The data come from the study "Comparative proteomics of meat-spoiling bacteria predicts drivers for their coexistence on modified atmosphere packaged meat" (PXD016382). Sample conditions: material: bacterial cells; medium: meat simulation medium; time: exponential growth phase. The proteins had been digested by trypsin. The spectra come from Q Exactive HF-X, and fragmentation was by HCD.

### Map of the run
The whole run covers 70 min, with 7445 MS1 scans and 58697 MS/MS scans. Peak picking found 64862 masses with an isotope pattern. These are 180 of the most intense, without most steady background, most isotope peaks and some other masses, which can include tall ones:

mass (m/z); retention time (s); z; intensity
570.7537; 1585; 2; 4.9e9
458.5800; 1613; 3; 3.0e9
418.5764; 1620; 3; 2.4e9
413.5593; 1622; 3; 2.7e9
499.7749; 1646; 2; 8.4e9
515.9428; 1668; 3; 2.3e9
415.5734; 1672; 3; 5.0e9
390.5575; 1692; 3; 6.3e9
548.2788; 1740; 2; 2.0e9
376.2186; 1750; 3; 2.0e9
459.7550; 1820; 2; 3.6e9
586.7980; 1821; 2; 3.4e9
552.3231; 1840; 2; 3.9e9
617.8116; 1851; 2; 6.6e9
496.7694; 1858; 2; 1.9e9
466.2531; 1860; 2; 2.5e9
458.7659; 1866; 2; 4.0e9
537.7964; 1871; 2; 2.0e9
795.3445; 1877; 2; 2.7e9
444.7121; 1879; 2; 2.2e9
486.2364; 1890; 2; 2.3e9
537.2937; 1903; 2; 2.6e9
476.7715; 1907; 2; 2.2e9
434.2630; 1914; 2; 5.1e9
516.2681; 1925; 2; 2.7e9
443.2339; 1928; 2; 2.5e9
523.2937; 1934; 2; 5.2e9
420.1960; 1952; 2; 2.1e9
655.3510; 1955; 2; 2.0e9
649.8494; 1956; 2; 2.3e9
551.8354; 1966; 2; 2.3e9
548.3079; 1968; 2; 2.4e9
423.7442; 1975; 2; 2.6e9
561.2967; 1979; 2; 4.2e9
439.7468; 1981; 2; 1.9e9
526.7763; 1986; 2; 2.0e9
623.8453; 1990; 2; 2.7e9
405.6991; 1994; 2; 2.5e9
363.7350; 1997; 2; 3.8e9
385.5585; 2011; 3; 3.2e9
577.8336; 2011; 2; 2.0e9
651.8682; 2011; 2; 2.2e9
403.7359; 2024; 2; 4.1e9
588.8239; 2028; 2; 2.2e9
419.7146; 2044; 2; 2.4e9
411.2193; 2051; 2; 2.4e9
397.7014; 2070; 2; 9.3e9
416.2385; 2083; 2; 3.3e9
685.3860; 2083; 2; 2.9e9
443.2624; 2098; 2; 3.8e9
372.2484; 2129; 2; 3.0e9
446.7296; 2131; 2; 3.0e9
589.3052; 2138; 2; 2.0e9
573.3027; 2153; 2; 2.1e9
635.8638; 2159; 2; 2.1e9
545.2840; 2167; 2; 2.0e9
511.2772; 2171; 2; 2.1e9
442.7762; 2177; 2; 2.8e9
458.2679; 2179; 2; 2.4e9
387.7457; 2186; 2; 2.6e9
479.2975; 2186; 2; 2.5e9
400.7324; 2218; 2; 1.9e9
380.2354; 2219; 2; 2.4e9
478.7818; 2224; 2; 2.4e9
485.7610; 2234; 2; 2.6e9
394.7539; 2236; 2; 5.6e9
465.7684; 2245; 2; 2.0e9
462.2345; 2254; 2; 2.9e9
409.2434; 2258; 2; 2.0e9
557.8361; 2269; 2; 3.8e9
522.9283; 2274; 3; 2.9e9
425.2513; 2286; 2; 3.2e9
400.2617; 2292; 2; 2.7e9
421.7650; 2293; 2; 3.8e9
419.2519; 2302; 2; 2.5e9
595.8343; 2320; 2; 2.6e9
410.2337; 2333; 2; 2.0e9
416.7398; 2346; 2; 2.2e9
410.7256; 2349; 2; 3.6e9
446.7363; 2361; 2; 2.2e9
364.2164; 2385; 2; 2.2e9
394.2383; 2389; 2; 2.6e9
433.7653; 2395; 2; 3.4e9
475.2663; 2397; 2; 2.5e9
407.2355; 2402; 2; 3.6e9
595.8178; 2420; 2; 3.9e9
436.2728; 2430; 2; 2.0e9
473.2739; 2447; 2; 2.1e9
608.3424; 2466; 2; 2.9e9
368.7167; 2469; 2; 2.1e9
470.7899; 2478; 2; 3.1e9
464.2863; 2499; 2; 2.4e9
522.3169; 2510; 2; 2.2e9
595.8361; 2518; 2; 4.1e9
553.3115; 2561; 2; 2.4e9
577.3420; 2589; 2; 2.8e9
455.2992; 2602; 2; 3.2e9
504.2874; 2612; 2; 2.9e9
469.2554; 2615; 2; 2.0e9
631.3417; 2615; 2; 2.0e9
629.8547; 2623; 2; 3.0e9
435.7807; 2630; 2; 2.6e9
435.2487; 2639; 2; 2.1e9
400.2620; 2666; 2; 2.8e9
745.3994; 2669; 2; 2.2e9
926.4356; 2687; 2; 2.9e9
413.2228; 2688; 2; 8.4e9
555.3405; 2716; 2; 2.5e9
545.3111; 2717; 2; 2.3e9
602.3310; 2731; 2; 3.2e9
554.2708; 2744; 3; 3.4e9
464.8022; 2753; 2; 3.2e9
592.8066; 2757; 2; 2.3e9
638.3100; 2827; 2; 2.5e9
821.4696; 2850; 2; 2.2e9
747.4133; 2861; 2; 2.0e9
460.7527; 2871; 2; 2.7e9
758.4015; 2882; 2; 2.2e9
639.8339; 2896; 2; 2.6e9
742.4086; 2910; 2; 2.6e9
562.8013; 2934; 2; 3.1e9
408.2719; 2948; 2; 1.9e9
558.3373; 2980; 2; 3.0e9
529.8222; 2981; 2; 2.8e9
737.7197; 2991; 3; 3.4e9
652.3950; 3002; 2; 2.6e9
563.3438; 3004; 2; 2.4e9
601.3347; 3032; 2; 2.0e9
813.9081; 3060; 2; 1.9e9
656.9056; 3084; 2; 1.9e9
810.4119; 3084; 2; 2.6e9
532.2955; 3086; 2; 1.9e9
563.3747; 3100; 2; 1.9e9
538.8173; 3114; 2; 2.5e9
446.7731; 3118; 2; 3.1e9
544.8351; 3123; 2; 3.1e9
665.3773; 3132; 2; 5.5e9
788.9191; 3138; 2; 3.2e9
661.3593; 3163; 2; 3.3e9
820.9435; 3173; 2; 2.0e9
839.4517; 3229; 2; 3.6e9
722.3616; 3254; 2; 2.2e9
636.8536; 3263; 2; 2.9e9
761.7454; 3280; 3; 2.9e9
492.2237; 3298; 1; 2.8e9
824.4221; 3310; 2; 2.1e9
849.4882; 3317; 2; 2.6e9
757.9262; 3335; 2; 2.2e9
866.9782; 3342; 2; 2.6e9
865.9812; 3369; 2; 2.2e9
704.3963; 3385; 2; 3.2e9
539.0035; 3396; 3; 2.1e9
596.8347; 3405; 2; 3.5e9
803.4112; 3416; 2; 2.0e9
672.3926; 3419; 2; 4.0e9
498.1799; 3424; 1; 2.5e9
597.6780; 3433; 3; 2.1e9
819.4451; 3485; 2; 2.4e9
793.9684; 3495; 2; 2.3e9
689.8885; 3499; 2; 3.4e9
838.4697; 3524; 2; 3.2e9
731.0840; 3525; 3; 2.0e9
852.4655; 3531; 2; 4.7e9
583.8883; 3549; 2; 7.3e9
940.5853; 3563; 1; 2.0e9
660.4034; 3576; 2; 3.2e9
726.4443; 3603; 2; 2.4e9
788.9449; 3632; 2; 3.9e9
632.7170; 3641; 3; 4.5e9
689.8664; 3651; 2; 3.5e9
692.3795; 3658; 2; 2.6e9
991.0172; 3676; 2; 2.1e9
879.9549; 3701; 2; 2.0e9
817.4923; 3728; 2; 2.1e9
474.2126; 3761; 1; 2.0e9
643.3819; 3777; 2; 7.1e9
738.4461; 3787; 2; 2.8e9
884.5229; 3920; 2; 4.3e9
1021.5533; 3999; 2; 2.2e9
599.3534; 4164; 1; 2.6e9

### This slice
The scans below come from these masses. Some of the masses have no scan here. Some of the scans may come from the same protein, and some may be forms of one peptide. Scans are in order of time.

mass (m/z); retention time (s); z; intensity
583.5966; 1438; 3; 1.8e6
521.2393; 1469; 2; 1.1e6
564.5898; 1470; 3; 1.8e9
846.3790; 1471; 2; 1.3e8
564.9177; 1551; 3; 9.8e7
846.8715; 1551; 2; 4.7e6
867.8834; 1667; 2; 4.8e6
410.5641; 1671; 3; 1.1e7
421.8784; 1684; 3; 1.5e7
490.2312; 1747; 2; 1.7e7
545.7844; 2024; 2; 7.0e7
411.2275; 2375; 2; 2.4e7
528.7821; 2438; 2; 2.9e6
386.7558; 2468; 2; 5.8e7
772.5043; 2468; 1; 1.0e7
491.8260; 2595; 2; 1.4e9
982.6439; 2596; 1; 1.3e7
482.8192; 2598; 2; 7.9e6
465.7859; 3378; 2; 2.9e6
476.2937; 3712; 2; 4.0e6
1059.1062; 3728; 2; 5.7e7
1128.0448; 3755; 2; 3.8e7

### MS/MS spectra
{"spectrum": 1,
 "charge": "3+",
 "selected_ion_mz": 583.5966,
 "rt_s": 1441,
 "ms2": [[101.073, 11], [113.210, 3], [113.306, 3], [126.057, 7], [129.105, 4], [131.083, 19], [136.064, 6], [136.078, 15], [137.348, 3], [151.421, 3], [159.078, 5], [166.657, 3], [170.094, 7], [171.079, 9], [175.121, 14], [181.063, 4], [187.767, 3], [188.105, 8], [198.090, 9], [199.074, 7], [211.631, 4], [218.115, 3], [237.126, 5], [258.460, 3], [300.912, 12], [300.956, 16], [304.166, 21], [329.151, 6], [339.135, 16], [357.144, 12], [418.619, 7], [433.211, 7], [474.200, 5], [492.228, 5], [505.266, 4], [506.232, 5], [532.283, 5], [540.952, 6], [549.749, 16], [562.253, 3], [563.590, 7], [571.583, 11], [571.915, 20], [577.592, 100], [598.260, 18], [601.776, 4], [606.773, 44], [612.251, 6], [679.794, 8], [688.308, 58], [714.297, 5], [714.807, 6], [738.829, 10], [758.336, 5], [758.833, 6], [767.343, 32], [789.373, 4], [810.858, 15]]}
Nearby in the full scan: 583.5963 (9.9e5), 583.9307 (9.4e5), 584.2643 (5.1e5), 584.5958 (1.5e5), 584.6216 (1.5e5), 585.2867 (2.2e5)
Rank 1: QSGTYNDH[+57.0215]EQVEER
Reliability: 85%
Other contenders: none of these (15%)
Fragment ions: {"a1+": 101.07, "int. GT-CO": 131.08, "imm Y": 136.08, "int. GT": 159.08, "y1+": 175.12, "a2+": 188.11, "b2-H2O+": 198.09, "b2-NH3+": 199.07, "y2+": 304.17, "b4-NH3+": 357.14, "y3+": 433.21, "y7++": 492.23, "y4+": 532.28, "y8++": 549.75, "precursor-H2O+++": 577.59, "y9-NH3++": 598.26, "y9++": 606.77, "y10-NH3++": 679.79, "y10++": 688.31, "b12-H2O++": 714.30, "b12-NH3++": 714.81, "y11++": 738.83, "y12-H2O++": 758.34, "y12-NH3++": 758.83, "y12++": 767.34, "y6+": 789.37, "y13++": 810.86}

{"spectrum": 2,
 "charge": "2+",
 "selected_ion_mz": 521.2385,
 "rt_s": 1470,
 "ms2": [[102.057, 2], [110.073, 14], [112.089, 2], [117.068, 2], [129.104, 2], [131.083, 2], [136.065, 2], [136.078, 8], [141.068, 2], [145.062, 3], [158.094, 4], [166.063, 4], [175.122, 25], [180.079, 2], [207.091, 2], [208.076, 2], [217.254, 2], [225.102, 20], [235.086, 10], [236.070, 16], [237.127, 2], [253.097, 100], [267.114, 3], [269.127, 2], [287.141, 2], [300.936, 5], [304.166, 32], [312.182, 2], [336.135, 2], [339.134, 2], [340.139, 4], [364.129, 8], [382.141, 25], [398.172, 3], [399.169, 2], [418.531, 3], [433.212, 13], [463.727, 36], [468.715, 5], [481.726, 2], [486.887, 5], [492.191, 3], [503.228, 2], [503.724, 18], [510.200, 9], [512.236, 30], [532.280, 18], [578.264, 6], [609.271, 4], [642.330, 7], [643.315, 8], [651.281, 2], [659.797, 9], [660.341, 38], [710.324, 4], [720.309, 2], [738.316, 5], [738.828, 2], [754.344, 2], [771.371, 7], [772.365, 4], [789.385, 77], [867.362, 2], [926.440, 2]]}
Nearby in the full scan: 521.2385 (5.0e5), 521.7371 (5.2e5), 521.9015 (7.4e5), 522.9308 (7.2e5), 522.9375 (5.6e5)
Compared with scan 1, the neutral mass is about 707.31 Da lighter. Shared peaks include that scan's y1+, y2+, y3+, y4+ and y6+.
Rank 1: DHEQVEER
Reliability: 99%
Fragment ions: {"imm E": 102.06, "imm H": 110.07, "imm R-NH3": 112.09, "y1-NH3+": 158.09, "y1+": 175.12, "a2+": 225.10, "b2-H2O+": 235.09, "b2+": 253.10, "int. HE": 267.11, "y2-NH3+": 287.14, "y2+": 304.17, "b3-H2O+": 364.13, "b3+": 382.14, "y3+": 433.21, "y7++": 463.73, "b4-H2O+": 492.19, "b4+": 510.20, "precursor-H2O++": 512.24, "y4+": 532.28, "b5+": 609.27, "y5-H2O+": 642.33, "y5-NH3+": 643.32, "y5+": 660.34, "a6+": 710.32, "b6-H2O+": 720.31, "b6+": 738.32, "y6-H2O+": 771.37, "y6-NH3+": 772.37, "y6+": 789.39, "b7+": 867.36, "y7+": 926.44}

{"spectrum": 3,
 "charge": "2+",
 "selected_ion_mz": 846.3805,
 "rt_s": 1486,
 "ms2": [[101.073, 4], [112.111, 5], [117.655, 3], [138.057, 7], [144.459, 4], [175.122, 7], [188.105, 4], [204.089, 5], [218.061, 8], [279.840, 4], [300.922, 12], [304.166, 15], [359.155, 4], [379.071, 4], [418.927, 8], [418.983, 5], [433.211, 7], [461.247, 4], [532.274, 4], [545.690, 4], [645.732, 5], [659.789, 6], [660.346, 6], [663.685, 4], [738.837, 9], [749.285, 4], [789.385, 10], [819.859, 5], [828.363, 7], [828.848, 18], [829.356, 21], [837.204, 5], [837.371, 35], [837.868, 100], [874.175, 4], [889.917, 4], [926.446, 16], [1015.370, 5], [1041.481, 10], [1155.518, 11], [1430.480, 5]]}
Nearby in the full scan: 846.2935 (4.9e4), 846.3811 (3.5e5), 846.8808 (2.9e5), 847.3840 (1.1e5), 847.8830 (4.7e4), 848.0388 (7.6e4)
Compared with scan 1, this peptide measures about 57.02 Da lighter. Shared peaks include that scan's y1+, y2+, y3+ and y6+. Moved by the same mass, divided by the ion's charge: scan 1's y12++ to 738.84.
Rank 1: QSGTYNDHEQVEER
Reliability: 99%
Fragment ions: {"a1+": 101.07, "y1+": 175.12, "a2+": 188.11, "y2+": 304.17, "y3+": 433.21, "y5+": 660.35, "y12++": 738.84, "b7-NH3+": 749.29, "y6+": 789.39, "precursor-H2O++": 837.37, "precursor-NH3++": 837.87, "y7+": 926.45, "y8+": 1041.48, "y9+": 1155.52}

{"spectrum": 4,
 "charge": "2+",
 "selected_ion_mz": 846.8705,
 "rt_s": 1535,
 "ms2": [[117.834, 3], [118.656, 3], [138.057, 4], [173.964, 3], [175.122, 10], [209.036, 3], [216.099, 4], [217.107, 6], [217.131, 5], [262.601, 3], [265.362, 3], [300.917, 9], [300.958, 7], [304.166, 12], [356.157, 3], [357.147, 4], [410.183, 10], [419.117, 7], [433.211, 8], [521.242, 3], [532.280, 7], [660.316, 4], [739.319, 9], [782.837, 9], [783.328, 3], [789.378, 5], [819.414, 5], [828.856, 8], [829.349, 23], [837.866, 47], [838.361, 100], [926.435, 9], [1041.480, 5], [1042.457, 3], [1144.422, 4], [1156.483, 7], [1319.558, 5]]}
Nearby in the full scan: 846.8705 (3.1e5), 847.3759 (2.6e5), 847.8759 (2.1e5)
Compared with scan 3, this peptide measures about 0.98 Da heavier. Shared peaks include that scan's y1+, y2+, y3+, y6+, y7+ and y8+. Moved by the same mass, divided by the ion's charge: scan 3's y9+ to 1156.48, y12++ to 739.32.
Rank 1: QSGTYN[+0.9840]DHEQVEER
Reliability: 98%
Fragment ions: {"y1+": 175.12, "b2+": 216.10, "y2+": 304.17, "b4-H2O+": 356.16, "b4-NH3+": 357.15, "y3+": 433.21, "y8++": 521.24, "y4+": 532.28, "y12++": 739.32, "y13++": 782.84, "y6+": 789.38, "precursor-H2O++": 837.87, "precursor-NH3++": 838.36, "y7+": 926.44, "y8+": 1041.48, "b10-NH3+": 1144.42, "y9+": 1156.48, "y10+": 1319.56}

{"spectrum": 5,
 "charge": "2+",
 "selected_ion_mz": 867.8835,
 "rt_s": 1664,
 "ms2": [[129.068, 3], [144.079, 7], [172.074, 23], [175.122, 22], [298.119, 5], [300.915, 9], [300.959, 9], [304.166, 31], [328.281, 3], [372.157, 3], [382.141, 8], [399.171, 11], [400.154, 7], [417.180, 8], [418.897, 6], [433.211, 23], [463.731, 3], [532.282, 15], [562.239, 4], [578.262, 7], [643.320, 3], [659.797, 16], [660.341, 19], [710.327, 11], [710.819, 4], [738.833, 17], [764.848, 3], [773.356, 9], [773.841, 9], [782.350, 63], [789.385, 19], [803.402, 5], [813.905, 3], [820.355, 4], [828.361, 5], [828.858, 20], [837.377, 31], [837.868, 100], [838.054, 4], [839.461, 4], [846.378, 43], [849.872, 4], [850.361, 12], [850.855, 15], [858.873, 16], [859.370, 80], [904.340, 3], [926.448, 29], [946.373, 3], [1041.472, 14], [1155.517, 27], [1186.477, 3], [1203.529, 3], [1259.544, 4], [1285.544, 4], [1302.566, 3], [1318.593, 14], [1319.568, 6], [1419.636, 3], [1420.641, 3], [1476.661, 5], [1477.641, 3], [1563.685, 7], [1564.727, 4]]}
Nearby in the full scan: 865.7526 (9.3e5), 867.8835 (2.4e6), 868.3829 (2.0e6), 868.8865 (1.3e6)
Against scan 1, the neutral mass is about 14.02 Da lighter. Shared peaks include scan 1's y1+, y2+, y3+, y4+ and y6+.
Rank 1: [+43.0058]-QSGTYNDHEQVEER
Reliability: 85%
Other contenders: none of these (15%)
Fragment ions: {"a1+": 144.08, "b1+": 172.07, "y1+": 175.12, "b3-H2O+": 298.12, "y2+": 304.17, "int. DHE": 382.14, "b4-H2O+": 399.17, "b4-NH3+": 400.15, "b4+": 417.18, "y3+": 433.21, "y7++": 463.73, "y4+": 532.28, "b5-H2O+": 562.24, "y9++": 578.26, "y5-NH3+": 643.32, "y10++": 659.80, "y5+": 660.34, "y11++": 710.33, "y12++": 738.83, "y13-NH3++": 773.84, "y13++": 782.35, "y6+": 789.39, "precursor-H2O++": 858.87, "precursor-NH3++": 859.37, "y7+": 926.45, "b8+": 946.37, "y8+": 1041.47, "y9+": 1155.52, "b11+": 1302.57, "y10+": 1318.59, "y11+": 1419.64, "y11+ 13C": 1420.64, "y12+": 1476.66, "y13+": 1563.69}

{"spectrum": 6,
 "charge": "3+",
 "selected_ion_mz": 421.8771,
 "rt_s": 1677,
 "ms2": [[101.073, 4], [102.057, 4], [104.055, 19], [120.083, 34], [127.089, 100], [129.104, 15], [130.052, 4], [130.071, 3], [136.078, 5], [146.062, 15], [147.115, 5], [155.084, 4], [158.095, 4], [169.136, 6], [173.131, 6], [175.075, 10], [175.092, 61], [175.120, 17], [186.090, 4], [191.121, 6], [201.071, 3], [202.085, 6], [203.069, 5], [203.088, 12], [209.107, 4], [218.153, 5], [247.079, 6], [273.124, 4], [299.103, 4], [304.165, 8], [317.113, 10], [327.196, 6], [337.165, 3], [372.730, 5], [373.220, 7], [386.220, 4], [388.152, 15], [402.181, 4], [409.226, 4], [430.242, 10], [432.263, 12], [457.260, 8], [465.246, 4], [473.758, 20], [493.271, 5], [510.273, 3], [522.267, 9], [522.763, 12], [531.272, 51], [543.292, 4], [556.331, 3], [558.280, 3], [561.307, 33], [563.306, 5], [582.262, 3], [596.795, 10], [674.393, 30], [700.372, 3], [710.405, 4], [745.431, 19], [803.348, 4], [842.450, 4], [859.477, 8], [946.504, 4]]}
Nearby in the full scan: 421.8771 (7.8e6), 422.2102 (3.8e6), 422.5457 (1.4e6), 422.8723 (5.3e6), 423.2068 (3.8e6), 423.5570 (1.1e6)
Rank 1: AMDSNAIEKER
Reliability: 99%
Fragment ions: {"imm E": 102.06, "imm M": 104.06, "y1-NH3+": 158.10, "int. DS-CO": 175.08, "a2+": 175.09, "y1+": 175.12, "int. NA": 186.09, "int. SN": 202.09, "int. DS": 203.07, "b2+": 203.09, "int. MD": 247.08, "int. SNA": 273.12, "int. DSN-H2O": 299.10, "y2+": 304.17, "int. DSN": 317.11, "y6++": 373.22, "int. DSNA": 388.15, "y7++": 430.24, "y3+": 432.26, "y8-NH3++": 465.25, "y8++": 473.76, "y9-H2O++": 522.27, "y9-NH3++": 522.76, "y9++": 531.27, "y4-H2O+": 543.29, "y4+": 561.31, "y10++": 596.80, "y5+": 674.39, "y6+": 745.43, "y7-NH3+": 842.45, "y7+": 859.48, "y8+": 946.50}

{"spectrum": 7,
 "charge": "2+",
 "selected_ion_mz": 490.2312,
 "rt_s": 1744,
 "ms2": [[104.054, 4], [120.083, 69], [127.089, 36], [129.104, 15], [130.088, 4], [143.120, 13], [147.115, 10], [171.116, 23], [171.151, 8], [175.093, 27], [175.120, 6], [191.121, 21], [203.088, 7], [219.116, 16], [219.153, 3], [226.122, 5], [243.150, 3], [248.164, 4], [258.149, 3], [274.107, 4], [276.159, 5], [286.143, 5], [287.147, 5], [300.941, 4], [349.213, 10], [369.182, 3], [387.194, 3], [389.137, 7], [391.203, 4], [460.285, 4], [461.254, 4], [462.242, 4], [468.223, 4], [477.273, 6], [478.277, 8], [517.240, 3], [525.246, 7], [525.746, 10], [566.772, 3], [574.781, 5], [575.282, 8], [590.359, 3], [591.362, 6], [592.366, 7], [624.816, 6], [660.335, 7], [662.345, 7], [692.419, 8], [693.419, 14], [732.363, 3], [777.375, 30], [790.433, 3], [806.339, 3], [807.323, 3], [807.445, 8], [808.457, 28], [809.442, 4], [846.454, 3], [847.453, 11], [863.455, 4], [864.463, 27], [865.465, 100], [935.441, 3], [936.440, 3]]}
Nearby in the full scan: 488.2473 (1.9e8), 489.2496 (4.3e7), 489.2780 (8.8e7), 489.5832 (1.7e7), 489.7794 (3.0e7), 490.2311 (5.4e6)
Rank 1: AMDSN[+0.9840]AIEK
Reliability: 85%
Other contenders: none of these (15%)
Fragment ions: {"imm M": 104.05, "y1-H2O+": 129.10, "y1-NH3+": 130.09, "y1+": 147.12, "a2+": 175.09, "b2+": 203.09, "y2-H2O+": 258.15, "y2+": 276.16, "y4+": 460.29, "y6+": 662.35, "y7+": 777.38}

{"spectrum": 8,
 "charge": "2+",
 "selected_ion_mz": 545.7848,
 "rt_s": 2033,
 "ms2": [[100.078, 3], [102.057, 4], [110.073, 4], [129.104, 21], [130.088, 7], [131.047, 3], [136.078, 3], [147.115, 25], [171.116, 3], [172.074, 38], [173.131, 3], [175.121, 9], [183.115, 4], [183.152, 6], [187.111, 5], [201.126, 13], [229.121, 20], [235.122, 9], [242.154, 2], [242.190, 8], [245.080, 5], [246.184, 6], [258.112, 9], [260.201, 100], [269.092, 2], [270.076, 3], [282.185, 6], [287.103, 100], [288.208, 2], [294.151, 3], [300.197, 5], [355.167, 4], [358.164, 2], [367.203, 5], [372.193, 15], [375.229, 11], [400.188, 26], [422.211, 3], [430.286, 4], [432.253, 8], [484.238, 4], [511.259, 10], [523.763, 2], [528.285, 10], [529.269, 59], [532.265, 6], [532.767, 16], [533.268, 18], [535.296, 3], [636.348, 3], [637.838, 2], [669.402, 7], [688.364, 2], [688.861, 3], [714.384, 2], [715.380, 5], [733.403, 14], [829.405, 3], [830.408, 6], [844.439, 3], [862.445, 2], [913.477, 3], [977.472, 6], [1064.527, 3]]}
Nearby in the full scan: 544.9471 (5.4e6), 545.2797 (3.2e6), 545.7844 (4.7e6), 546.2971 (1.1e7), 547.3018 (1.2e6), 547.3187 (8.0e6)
Rank 1: IDEPTLQM[+15.9949]K
Reliability: 99%
Fragment ions: {"imm E": 102.06, "y1-H2O+": 129.10, "y1-NH3+": 130.09, "y1+": 147.12, "a2+": 201.13, "b2+": 229.12, "y2+": 294.15, "b3+": 358.16, "y6++": 367.20, "y3+": 422.21, "y4+": 535.30, "y5+": 636.35, "y6-CH4SO+": 669.40, "y6-H2O+": 715.38, "y6+": 733.40, "y7-H2O+": 844.44, "y7+": 862.45, "y8-CH4SO+": 913.48, "y8+": 977.47}

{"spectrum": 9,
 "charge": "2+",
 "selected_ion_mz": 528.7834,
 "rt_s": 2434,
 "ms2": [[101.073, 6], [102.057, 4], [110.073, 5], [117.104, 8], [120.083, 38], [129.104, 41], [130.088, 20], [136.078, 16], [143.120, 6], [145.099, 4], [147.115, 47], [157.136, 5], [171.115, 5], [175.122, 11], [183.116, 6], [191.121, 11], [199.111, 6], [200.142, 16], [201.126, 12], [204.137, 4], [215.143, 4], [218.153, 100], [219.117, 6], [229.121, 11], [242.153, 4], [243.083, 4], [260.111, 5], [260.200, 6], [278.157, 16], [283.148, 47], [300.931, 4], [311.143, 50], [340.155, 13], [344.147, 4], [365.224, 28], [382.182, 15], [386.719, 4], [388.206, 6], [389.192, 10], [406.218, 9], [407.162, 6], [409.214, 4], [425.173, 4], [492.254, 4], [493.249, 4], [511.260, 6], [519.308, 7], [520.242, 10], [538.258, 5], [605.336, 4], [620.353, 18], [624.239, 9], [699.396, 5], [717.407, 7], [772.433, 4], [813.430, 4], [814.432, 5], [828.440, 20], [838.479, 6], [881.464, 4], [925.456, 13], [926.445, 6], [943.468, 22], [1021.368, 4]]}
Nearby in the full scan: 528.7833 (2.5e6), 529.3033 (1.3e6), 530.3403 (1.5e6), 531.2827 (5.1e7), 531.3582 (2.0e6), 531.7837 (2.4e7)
Compared with scan 8, the neutral mass is about 34.00 Da lighter. Shared peaks include scan 8's b2+ and y1+. Moved by the same mass: that scan's y7+ to 828.44, y8+ to 943.47.
Rank 1: IDE[-18.0106]PTLQMK
Reliability: 85%
Other contenders: none of these (15%)
Fragment ions: {"imm Q": 101.07, "y1-H2O+": 129.10, "y1-NH3+": 130.09, "y1+": 147.12, "a2+": 201.13, "b2+": 229.12, "y2+": 278.16, "b3+": 340.16, "y3-H2O+": 388.21, "y3-NH3+": 389.19, "y3+": 406.22, "int. DE[-18.0106]PT": 425.17, "y4+": 519.31, "b5-H2O+": 520.24, "b5+": 538.26, "y5+": 620.35, "y6-H2O+": 699.40, "y6+": 717.41, "y7+": 828.44, "y8-H2O+": 925.46, "y8-NH3+": 926.45, "y8+": 943.47}

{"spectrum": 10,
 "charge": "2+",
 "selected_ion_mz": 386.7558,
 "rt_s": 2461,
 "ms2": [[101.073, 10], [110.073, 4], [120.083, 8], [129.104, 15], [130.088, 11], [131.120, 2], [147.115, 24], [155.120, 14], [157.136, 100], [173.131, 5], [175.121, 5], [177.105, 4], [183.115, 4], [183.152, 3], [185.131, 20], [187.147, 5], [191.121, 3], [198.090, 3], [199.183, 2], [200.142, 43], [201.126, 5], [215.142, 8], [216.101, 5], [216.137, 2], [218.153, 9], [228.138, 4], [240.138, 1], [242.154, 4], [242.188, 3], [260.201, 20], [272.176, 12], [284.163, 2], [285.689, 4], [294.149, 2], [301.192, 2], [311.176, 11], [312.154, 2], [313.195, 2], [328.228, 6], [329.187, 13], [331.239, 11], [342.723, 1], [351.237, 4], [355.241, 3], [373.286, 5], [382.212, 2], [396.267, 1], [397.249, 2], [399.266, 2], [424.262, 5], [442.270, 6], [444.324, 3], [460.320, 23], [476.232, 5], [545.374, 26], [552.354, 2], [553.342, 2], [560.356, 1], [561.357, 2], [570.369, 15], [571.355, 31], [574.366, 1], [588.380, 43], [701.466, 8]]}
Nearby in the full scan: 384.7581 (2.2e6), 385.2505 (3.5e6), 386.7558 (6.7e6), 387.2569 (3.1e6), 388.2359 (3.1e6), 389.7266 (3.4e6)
Rank 1: ALQSILK
Reliability: 90%
Fragment ions: {"imm Q": 101.07, "y1-H2O+": 129.10, "y1-NH3+": 130.09, "y1+": 147.12, "a2+": 157.14, "int. SI-CO": 173.13, "int. SI-H2O": 183.12, "b2+": 185.13, "int. QS-H2O": 198.09, "int. SI": 201.13, "int. QS": 216.10, "int. LQ": 242.15, "y2-H2O+": 242.19, "y2+": 260.20, "y5-H2O++": 285.69, "int. LQS-H2O": 311.18, "b3+": 313.20, "int. LQS": 329.19, "y6-NH3++": 342.72, "y6++": 351.24, "y3+": 373.29, "b4-H2O+": 382.21, "int. LQSI": 442.27, "y4+": 460.32, "y5-H2O+": 570.37, "y5-NH3+": 571.36, "y5+": 588.38, "y6+": 701.47}

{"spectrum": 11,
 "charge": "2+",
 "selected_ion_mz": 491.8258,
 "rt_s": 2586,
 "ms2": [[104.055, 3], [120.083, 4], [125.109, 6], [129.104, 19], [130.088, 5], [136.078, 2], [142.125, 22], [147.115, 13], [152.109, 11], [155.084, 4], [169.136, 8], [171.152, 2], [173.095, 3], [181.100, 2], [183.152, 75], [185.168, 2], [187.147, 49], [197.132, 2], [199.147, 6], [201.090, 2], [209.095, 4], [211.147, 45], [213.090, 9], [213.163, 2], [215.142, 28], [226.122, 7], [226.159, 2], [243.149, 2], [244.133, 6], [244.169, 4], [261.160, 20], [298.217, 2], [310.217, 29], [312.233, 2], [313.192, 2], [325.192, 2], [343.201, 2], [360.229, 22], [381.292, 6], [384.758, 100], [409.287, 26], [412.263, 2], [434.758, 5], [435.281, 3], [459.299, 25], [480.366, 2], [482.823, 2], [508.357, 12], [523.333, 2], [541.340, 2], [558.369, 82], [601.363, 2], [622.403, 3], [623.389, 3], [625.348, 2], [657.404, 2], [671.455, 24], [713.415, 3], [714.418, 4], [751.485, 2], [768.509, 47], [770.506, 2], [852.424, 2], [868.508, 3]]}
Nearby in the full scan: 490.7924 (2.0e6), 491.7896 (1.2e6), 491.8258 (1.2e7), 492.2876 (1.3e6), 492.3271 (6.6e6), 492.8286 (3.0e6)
Rank 1: LTPIVVVNK
Reliability: 99%
Fragment ions: {"y1-H2O+": 129.10, "y1-NH3+": 130.09, "y1+": 147.12, "int. VV-CO": 171.15, "int. PI-CO": 183.15, "int. IV-CO": 185.17, "a2+": 187.15, "b2-H2O+": 197.13, "int. VV": 199.15, "int. PI": 211.15, "int. IV": 213.16, "b2+": 215.14, "y2-H2O+": 243.15, "y2-NH3+": 244.13, "y2+": 261.16, "int. VVV": 298.22, "int. PIV": 310.22, "int. IVV": 312.23, "int. VVN": 313.19, "y3-NH3+": 343.20, "y3+": 360.23, "y7++": 384.76, "int. PIVV": 409.29, "int. VVVN": 412.26, "y8++": 435.28, "y4+": 459.30, "precursor-H2O++": 482.82, "int. PIVVV": 508.36, "y5-NH3+": 541.34, "y5+": 558.37, "int. PIVVVN": 622.40, "y6+": 671.46, "y7-NH3+": 751.49, "y7+": 768.51}

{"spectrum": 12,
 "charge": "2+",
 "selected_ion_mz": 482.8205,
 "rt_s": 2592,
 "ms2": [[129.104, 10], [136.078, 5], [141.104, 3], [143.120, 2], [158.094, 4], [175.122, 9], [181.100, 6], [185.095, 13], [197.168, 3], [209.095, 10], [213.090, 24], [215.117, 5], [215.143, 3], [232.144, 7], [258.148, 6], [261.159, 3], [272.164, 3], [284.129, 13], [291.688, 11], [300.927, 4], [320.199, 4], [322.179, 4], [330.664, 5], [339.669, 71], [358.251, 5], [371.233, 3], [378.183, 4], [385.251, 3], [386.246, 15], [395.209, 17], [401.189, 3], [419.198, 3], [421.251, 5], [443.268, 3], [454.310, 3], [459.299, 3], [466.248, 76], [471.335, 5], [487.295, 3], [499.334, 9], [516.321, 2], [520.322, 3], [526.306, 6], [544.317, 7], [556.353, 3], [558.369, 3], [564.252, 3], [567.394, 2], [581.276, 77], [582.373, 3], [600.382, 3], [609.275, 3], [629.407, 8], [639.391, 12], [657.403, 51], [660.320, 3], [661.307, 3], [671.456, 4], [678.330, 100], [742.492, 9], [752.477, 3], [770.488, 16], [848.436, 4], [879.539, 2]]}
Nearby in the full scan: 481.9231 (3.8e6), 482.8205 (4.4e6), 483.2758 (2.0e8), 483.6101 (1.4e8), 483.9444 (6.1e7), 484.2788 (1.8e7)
Rank 1: LT[-18.0106]PIVVVNK
Reliability: 25%
Other contenders: none of these (75%)
Fragment ions: {"y2+": 261.16, "y4+": 459.30, "y5+": 558.37, "y6+": 671.46}

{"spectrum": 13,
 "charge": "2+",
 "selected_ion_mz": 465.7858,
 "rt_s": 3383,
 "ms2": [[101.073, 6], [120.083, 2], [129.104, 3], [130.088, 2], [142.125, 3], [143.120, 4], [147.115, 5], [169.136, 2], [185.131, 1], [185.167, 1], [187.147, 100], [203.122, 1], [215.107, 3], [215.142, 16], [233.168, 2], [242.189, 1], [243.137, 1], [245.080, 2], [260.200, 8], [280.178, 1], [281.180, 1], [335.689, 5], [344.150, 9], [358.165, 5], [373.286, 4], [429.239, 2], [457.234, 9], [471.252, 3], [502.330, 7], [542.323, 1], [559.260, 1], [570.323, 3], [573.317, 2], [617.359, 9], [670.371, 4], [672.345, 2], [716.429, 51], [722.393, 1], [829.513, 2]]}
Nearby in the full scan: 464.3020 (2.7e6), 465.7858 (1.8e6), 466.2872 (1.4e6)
Rank 1: TIVDELLK
Reliability: 70%
Other contenders: TLVDELLK (30%)
I/L variants: identical fragment masses.
Fragment ions, taking the likeliest candidate: {"y1-H2O+": 129.10, "y1-NH3+": 130.09, "y1+": 147.12, "a2+": 187.15, "int. VD": 215.11, "b2+": 215.14, "y2-H2O+": 242.19, "int. EL": 243.14, "int. DE": 245.08, "y2+": 260.20, "int. VDE": 344.15, "int. DEL": 358.17, "y3+": 373.29, "b4+": 429.24, "int. IVDE": 457.23, "int. DELL": 471.25, "y4+": 502.33, "y5+": 617.36, "y6+": 716.43, "y7+": 829.51}

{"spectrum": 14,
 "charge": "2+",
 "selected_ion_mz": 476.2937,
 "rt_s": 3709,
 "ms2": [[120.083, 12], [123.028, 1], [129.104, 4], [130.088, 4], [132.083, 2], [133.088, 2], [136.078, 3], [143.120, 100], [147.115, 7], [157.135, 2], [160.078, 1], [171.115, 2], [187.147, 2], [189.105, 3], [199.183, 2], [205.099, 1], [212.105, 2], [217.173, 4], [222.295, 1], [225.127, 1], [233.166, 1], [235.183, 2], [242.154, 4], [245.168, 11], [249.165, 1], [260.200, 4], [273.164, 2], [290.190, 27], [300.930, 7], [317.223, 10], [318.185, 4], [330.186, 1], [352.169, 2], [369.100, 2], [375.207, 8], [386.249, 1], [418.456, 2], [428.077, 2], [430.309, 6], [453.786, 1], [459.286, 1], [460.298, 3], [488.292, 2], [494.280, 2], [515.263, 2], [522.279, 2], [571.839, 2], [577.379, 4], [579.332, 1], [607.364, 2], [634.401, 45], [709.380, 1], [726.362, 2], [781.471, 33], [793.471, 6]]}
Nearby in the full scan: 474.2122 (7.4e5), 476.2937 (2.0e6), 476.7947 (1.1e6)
Rank 1: [+57.0215]-LFGFLGLK
Reliability: 85%
Other contenders: none of these (15%)
Fragment ions: {"imm F": 120.08, "y1-H2O+": 129.10, "y1-NH3+": 130.09, "a1+": 143.12, "y1+": 147.12, "b1+": 171.12, "int. FG": 205.10, "y2+": 260.20, "a2+": 290.19, "y3+": 317.22, "b2+": 318.19, "int. FGF": 352.17, "b3+": 375.21, "y4+": 430.31, "a4+": 494.28, "b4+": 522.28, "y5+": 577.38, "y6+": 634.40, "y7+": 781.47}

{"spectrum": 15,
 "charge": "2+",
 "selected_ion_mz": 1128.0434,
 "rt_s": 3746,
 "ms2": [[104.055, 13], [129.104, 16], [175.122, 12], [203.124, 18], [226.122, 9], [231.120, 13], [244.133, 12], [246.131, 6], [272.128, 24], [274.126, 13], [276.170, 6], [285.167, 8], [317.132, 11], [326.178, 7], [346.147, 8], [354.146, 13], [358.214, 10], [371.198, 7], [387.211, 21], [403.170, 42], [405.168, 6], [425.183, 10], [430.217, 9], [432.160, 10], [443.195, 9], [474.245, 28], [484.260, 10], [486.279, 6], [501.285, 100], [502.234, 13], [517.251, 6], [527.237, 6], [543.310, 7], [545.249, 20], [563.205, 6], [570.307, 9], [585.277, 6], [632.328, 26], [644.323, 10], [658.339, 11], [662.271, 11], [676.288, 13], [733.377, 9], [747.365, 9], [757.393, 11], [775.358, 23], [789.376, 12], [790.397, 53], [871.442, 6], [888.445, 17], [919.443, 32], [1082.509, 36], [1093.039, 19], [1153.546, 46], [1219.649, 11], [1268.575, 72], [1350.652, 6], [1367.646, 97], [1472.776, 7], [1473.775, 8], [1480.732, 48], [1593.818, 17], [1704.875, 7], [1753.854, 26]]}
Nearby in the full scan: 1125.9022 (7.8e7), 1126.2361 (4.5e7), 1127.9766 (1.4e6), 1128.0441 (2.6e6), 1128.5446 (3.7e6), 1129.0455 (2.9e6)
Rank 1: MVDGVC[+57.0215]LIVDAYEGTMPQTR
Reliability: 99%
Fragment ions: {"imm M": 104.06, "y1+": 175.12, "a2+": 203.12, "int. PQ": 226.12, "b2+": 231.12, "int. C[+57.0215]L-CO": 246.13, "int. VDG": 272.13, "int. C[+57.0215]L": 274.13, "y2+": 276.17, "int. GVC[+57.0215]": 317.13, "b3+": 346.15, "int. VDGV": 371.20, "int. C[+57.0215]LI": 387.21, "b4+": 403.17, "int. GVC[+57.0215]L": 430.22, "int. DGVC[+57.0215]": 432.16, "y4-NH3+": 484.26, "int. VC[+57.0215]LI": 486.28, "y4+": 501.29, "y5+": 632.33, "b6+": 662.27, "y6+": 733.38, "a7+": 747.37, "b7+": 775.36, "y7+": 790.40, "b8+": 888.45, "y8+": 919.44, "y9+": 1082.51, "y10+": 1153.55, "y11+": 1268.58, "y12+": 1367.65, "y13+": 1480.73, "y14+": 1593.82, "y15+": 1753.85}

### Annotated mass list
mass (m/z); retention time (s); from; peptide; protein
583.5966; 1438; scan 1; QSGTYNDH[+57.0215]EQVEER; typA
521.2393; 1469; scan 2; DHEQVEER; typA
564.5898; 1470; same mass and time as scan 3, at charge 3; QSGTYNDHEQVEER; typA
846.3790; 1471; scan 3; QSGTYNDHEQVEER; typA
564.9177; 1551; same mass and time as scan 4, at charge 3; QSGTYN[+0.9840]DHEQVEER; typA
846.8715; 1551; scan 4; QSGTYN[+0.9840]DHEQVEER; typA
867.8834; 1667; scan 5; [+43.0058]-QSGTYNDHEQVEER; typA
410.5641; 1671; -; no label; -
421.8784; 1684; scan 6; AMDSNAIEKER; typA
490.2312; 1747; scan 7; AMDSN[+0.9840]AIEK; typA
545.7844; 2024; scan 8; IDEPTLQM[+15.9949]K; typA
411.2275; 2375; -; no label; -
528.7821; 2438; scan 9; IDE[-18.0106]PTLQMK; typA
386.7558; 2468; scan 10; ALQSILK; -
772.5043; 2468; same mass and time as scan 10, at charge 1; ALQSILK; -
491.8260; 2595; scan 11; LTPIVVVNK; typA
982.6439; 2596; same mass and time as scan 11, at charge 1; LTPIVVVNK; typA
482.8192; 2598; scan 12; LT[-18.0106]PIVVVNK (only a guess); typA, if the peptide is right
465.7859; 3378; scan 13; TIVDELLK (I or L uncertain); typA
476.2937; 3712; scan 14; [+57.0215]-LFGFLGLK; typA
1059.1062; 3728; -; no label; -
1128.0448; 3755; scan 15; MVDGVC[+57.0215]LIVDAYEGTMPQTR; typA

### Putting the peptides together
- Scans 1, 2, 3, 4, 5, 6, 7, 8, 9, 11, 13, 14 and 15: 9 peptides of Large ribosomal subunit assembly factor BipA (typA, A0A1D2L7H3). These scans cover residues 22-54, 93-112, 123-131, 258-265 and 306-314 of its 609 residues. Scan 12 may belong here too.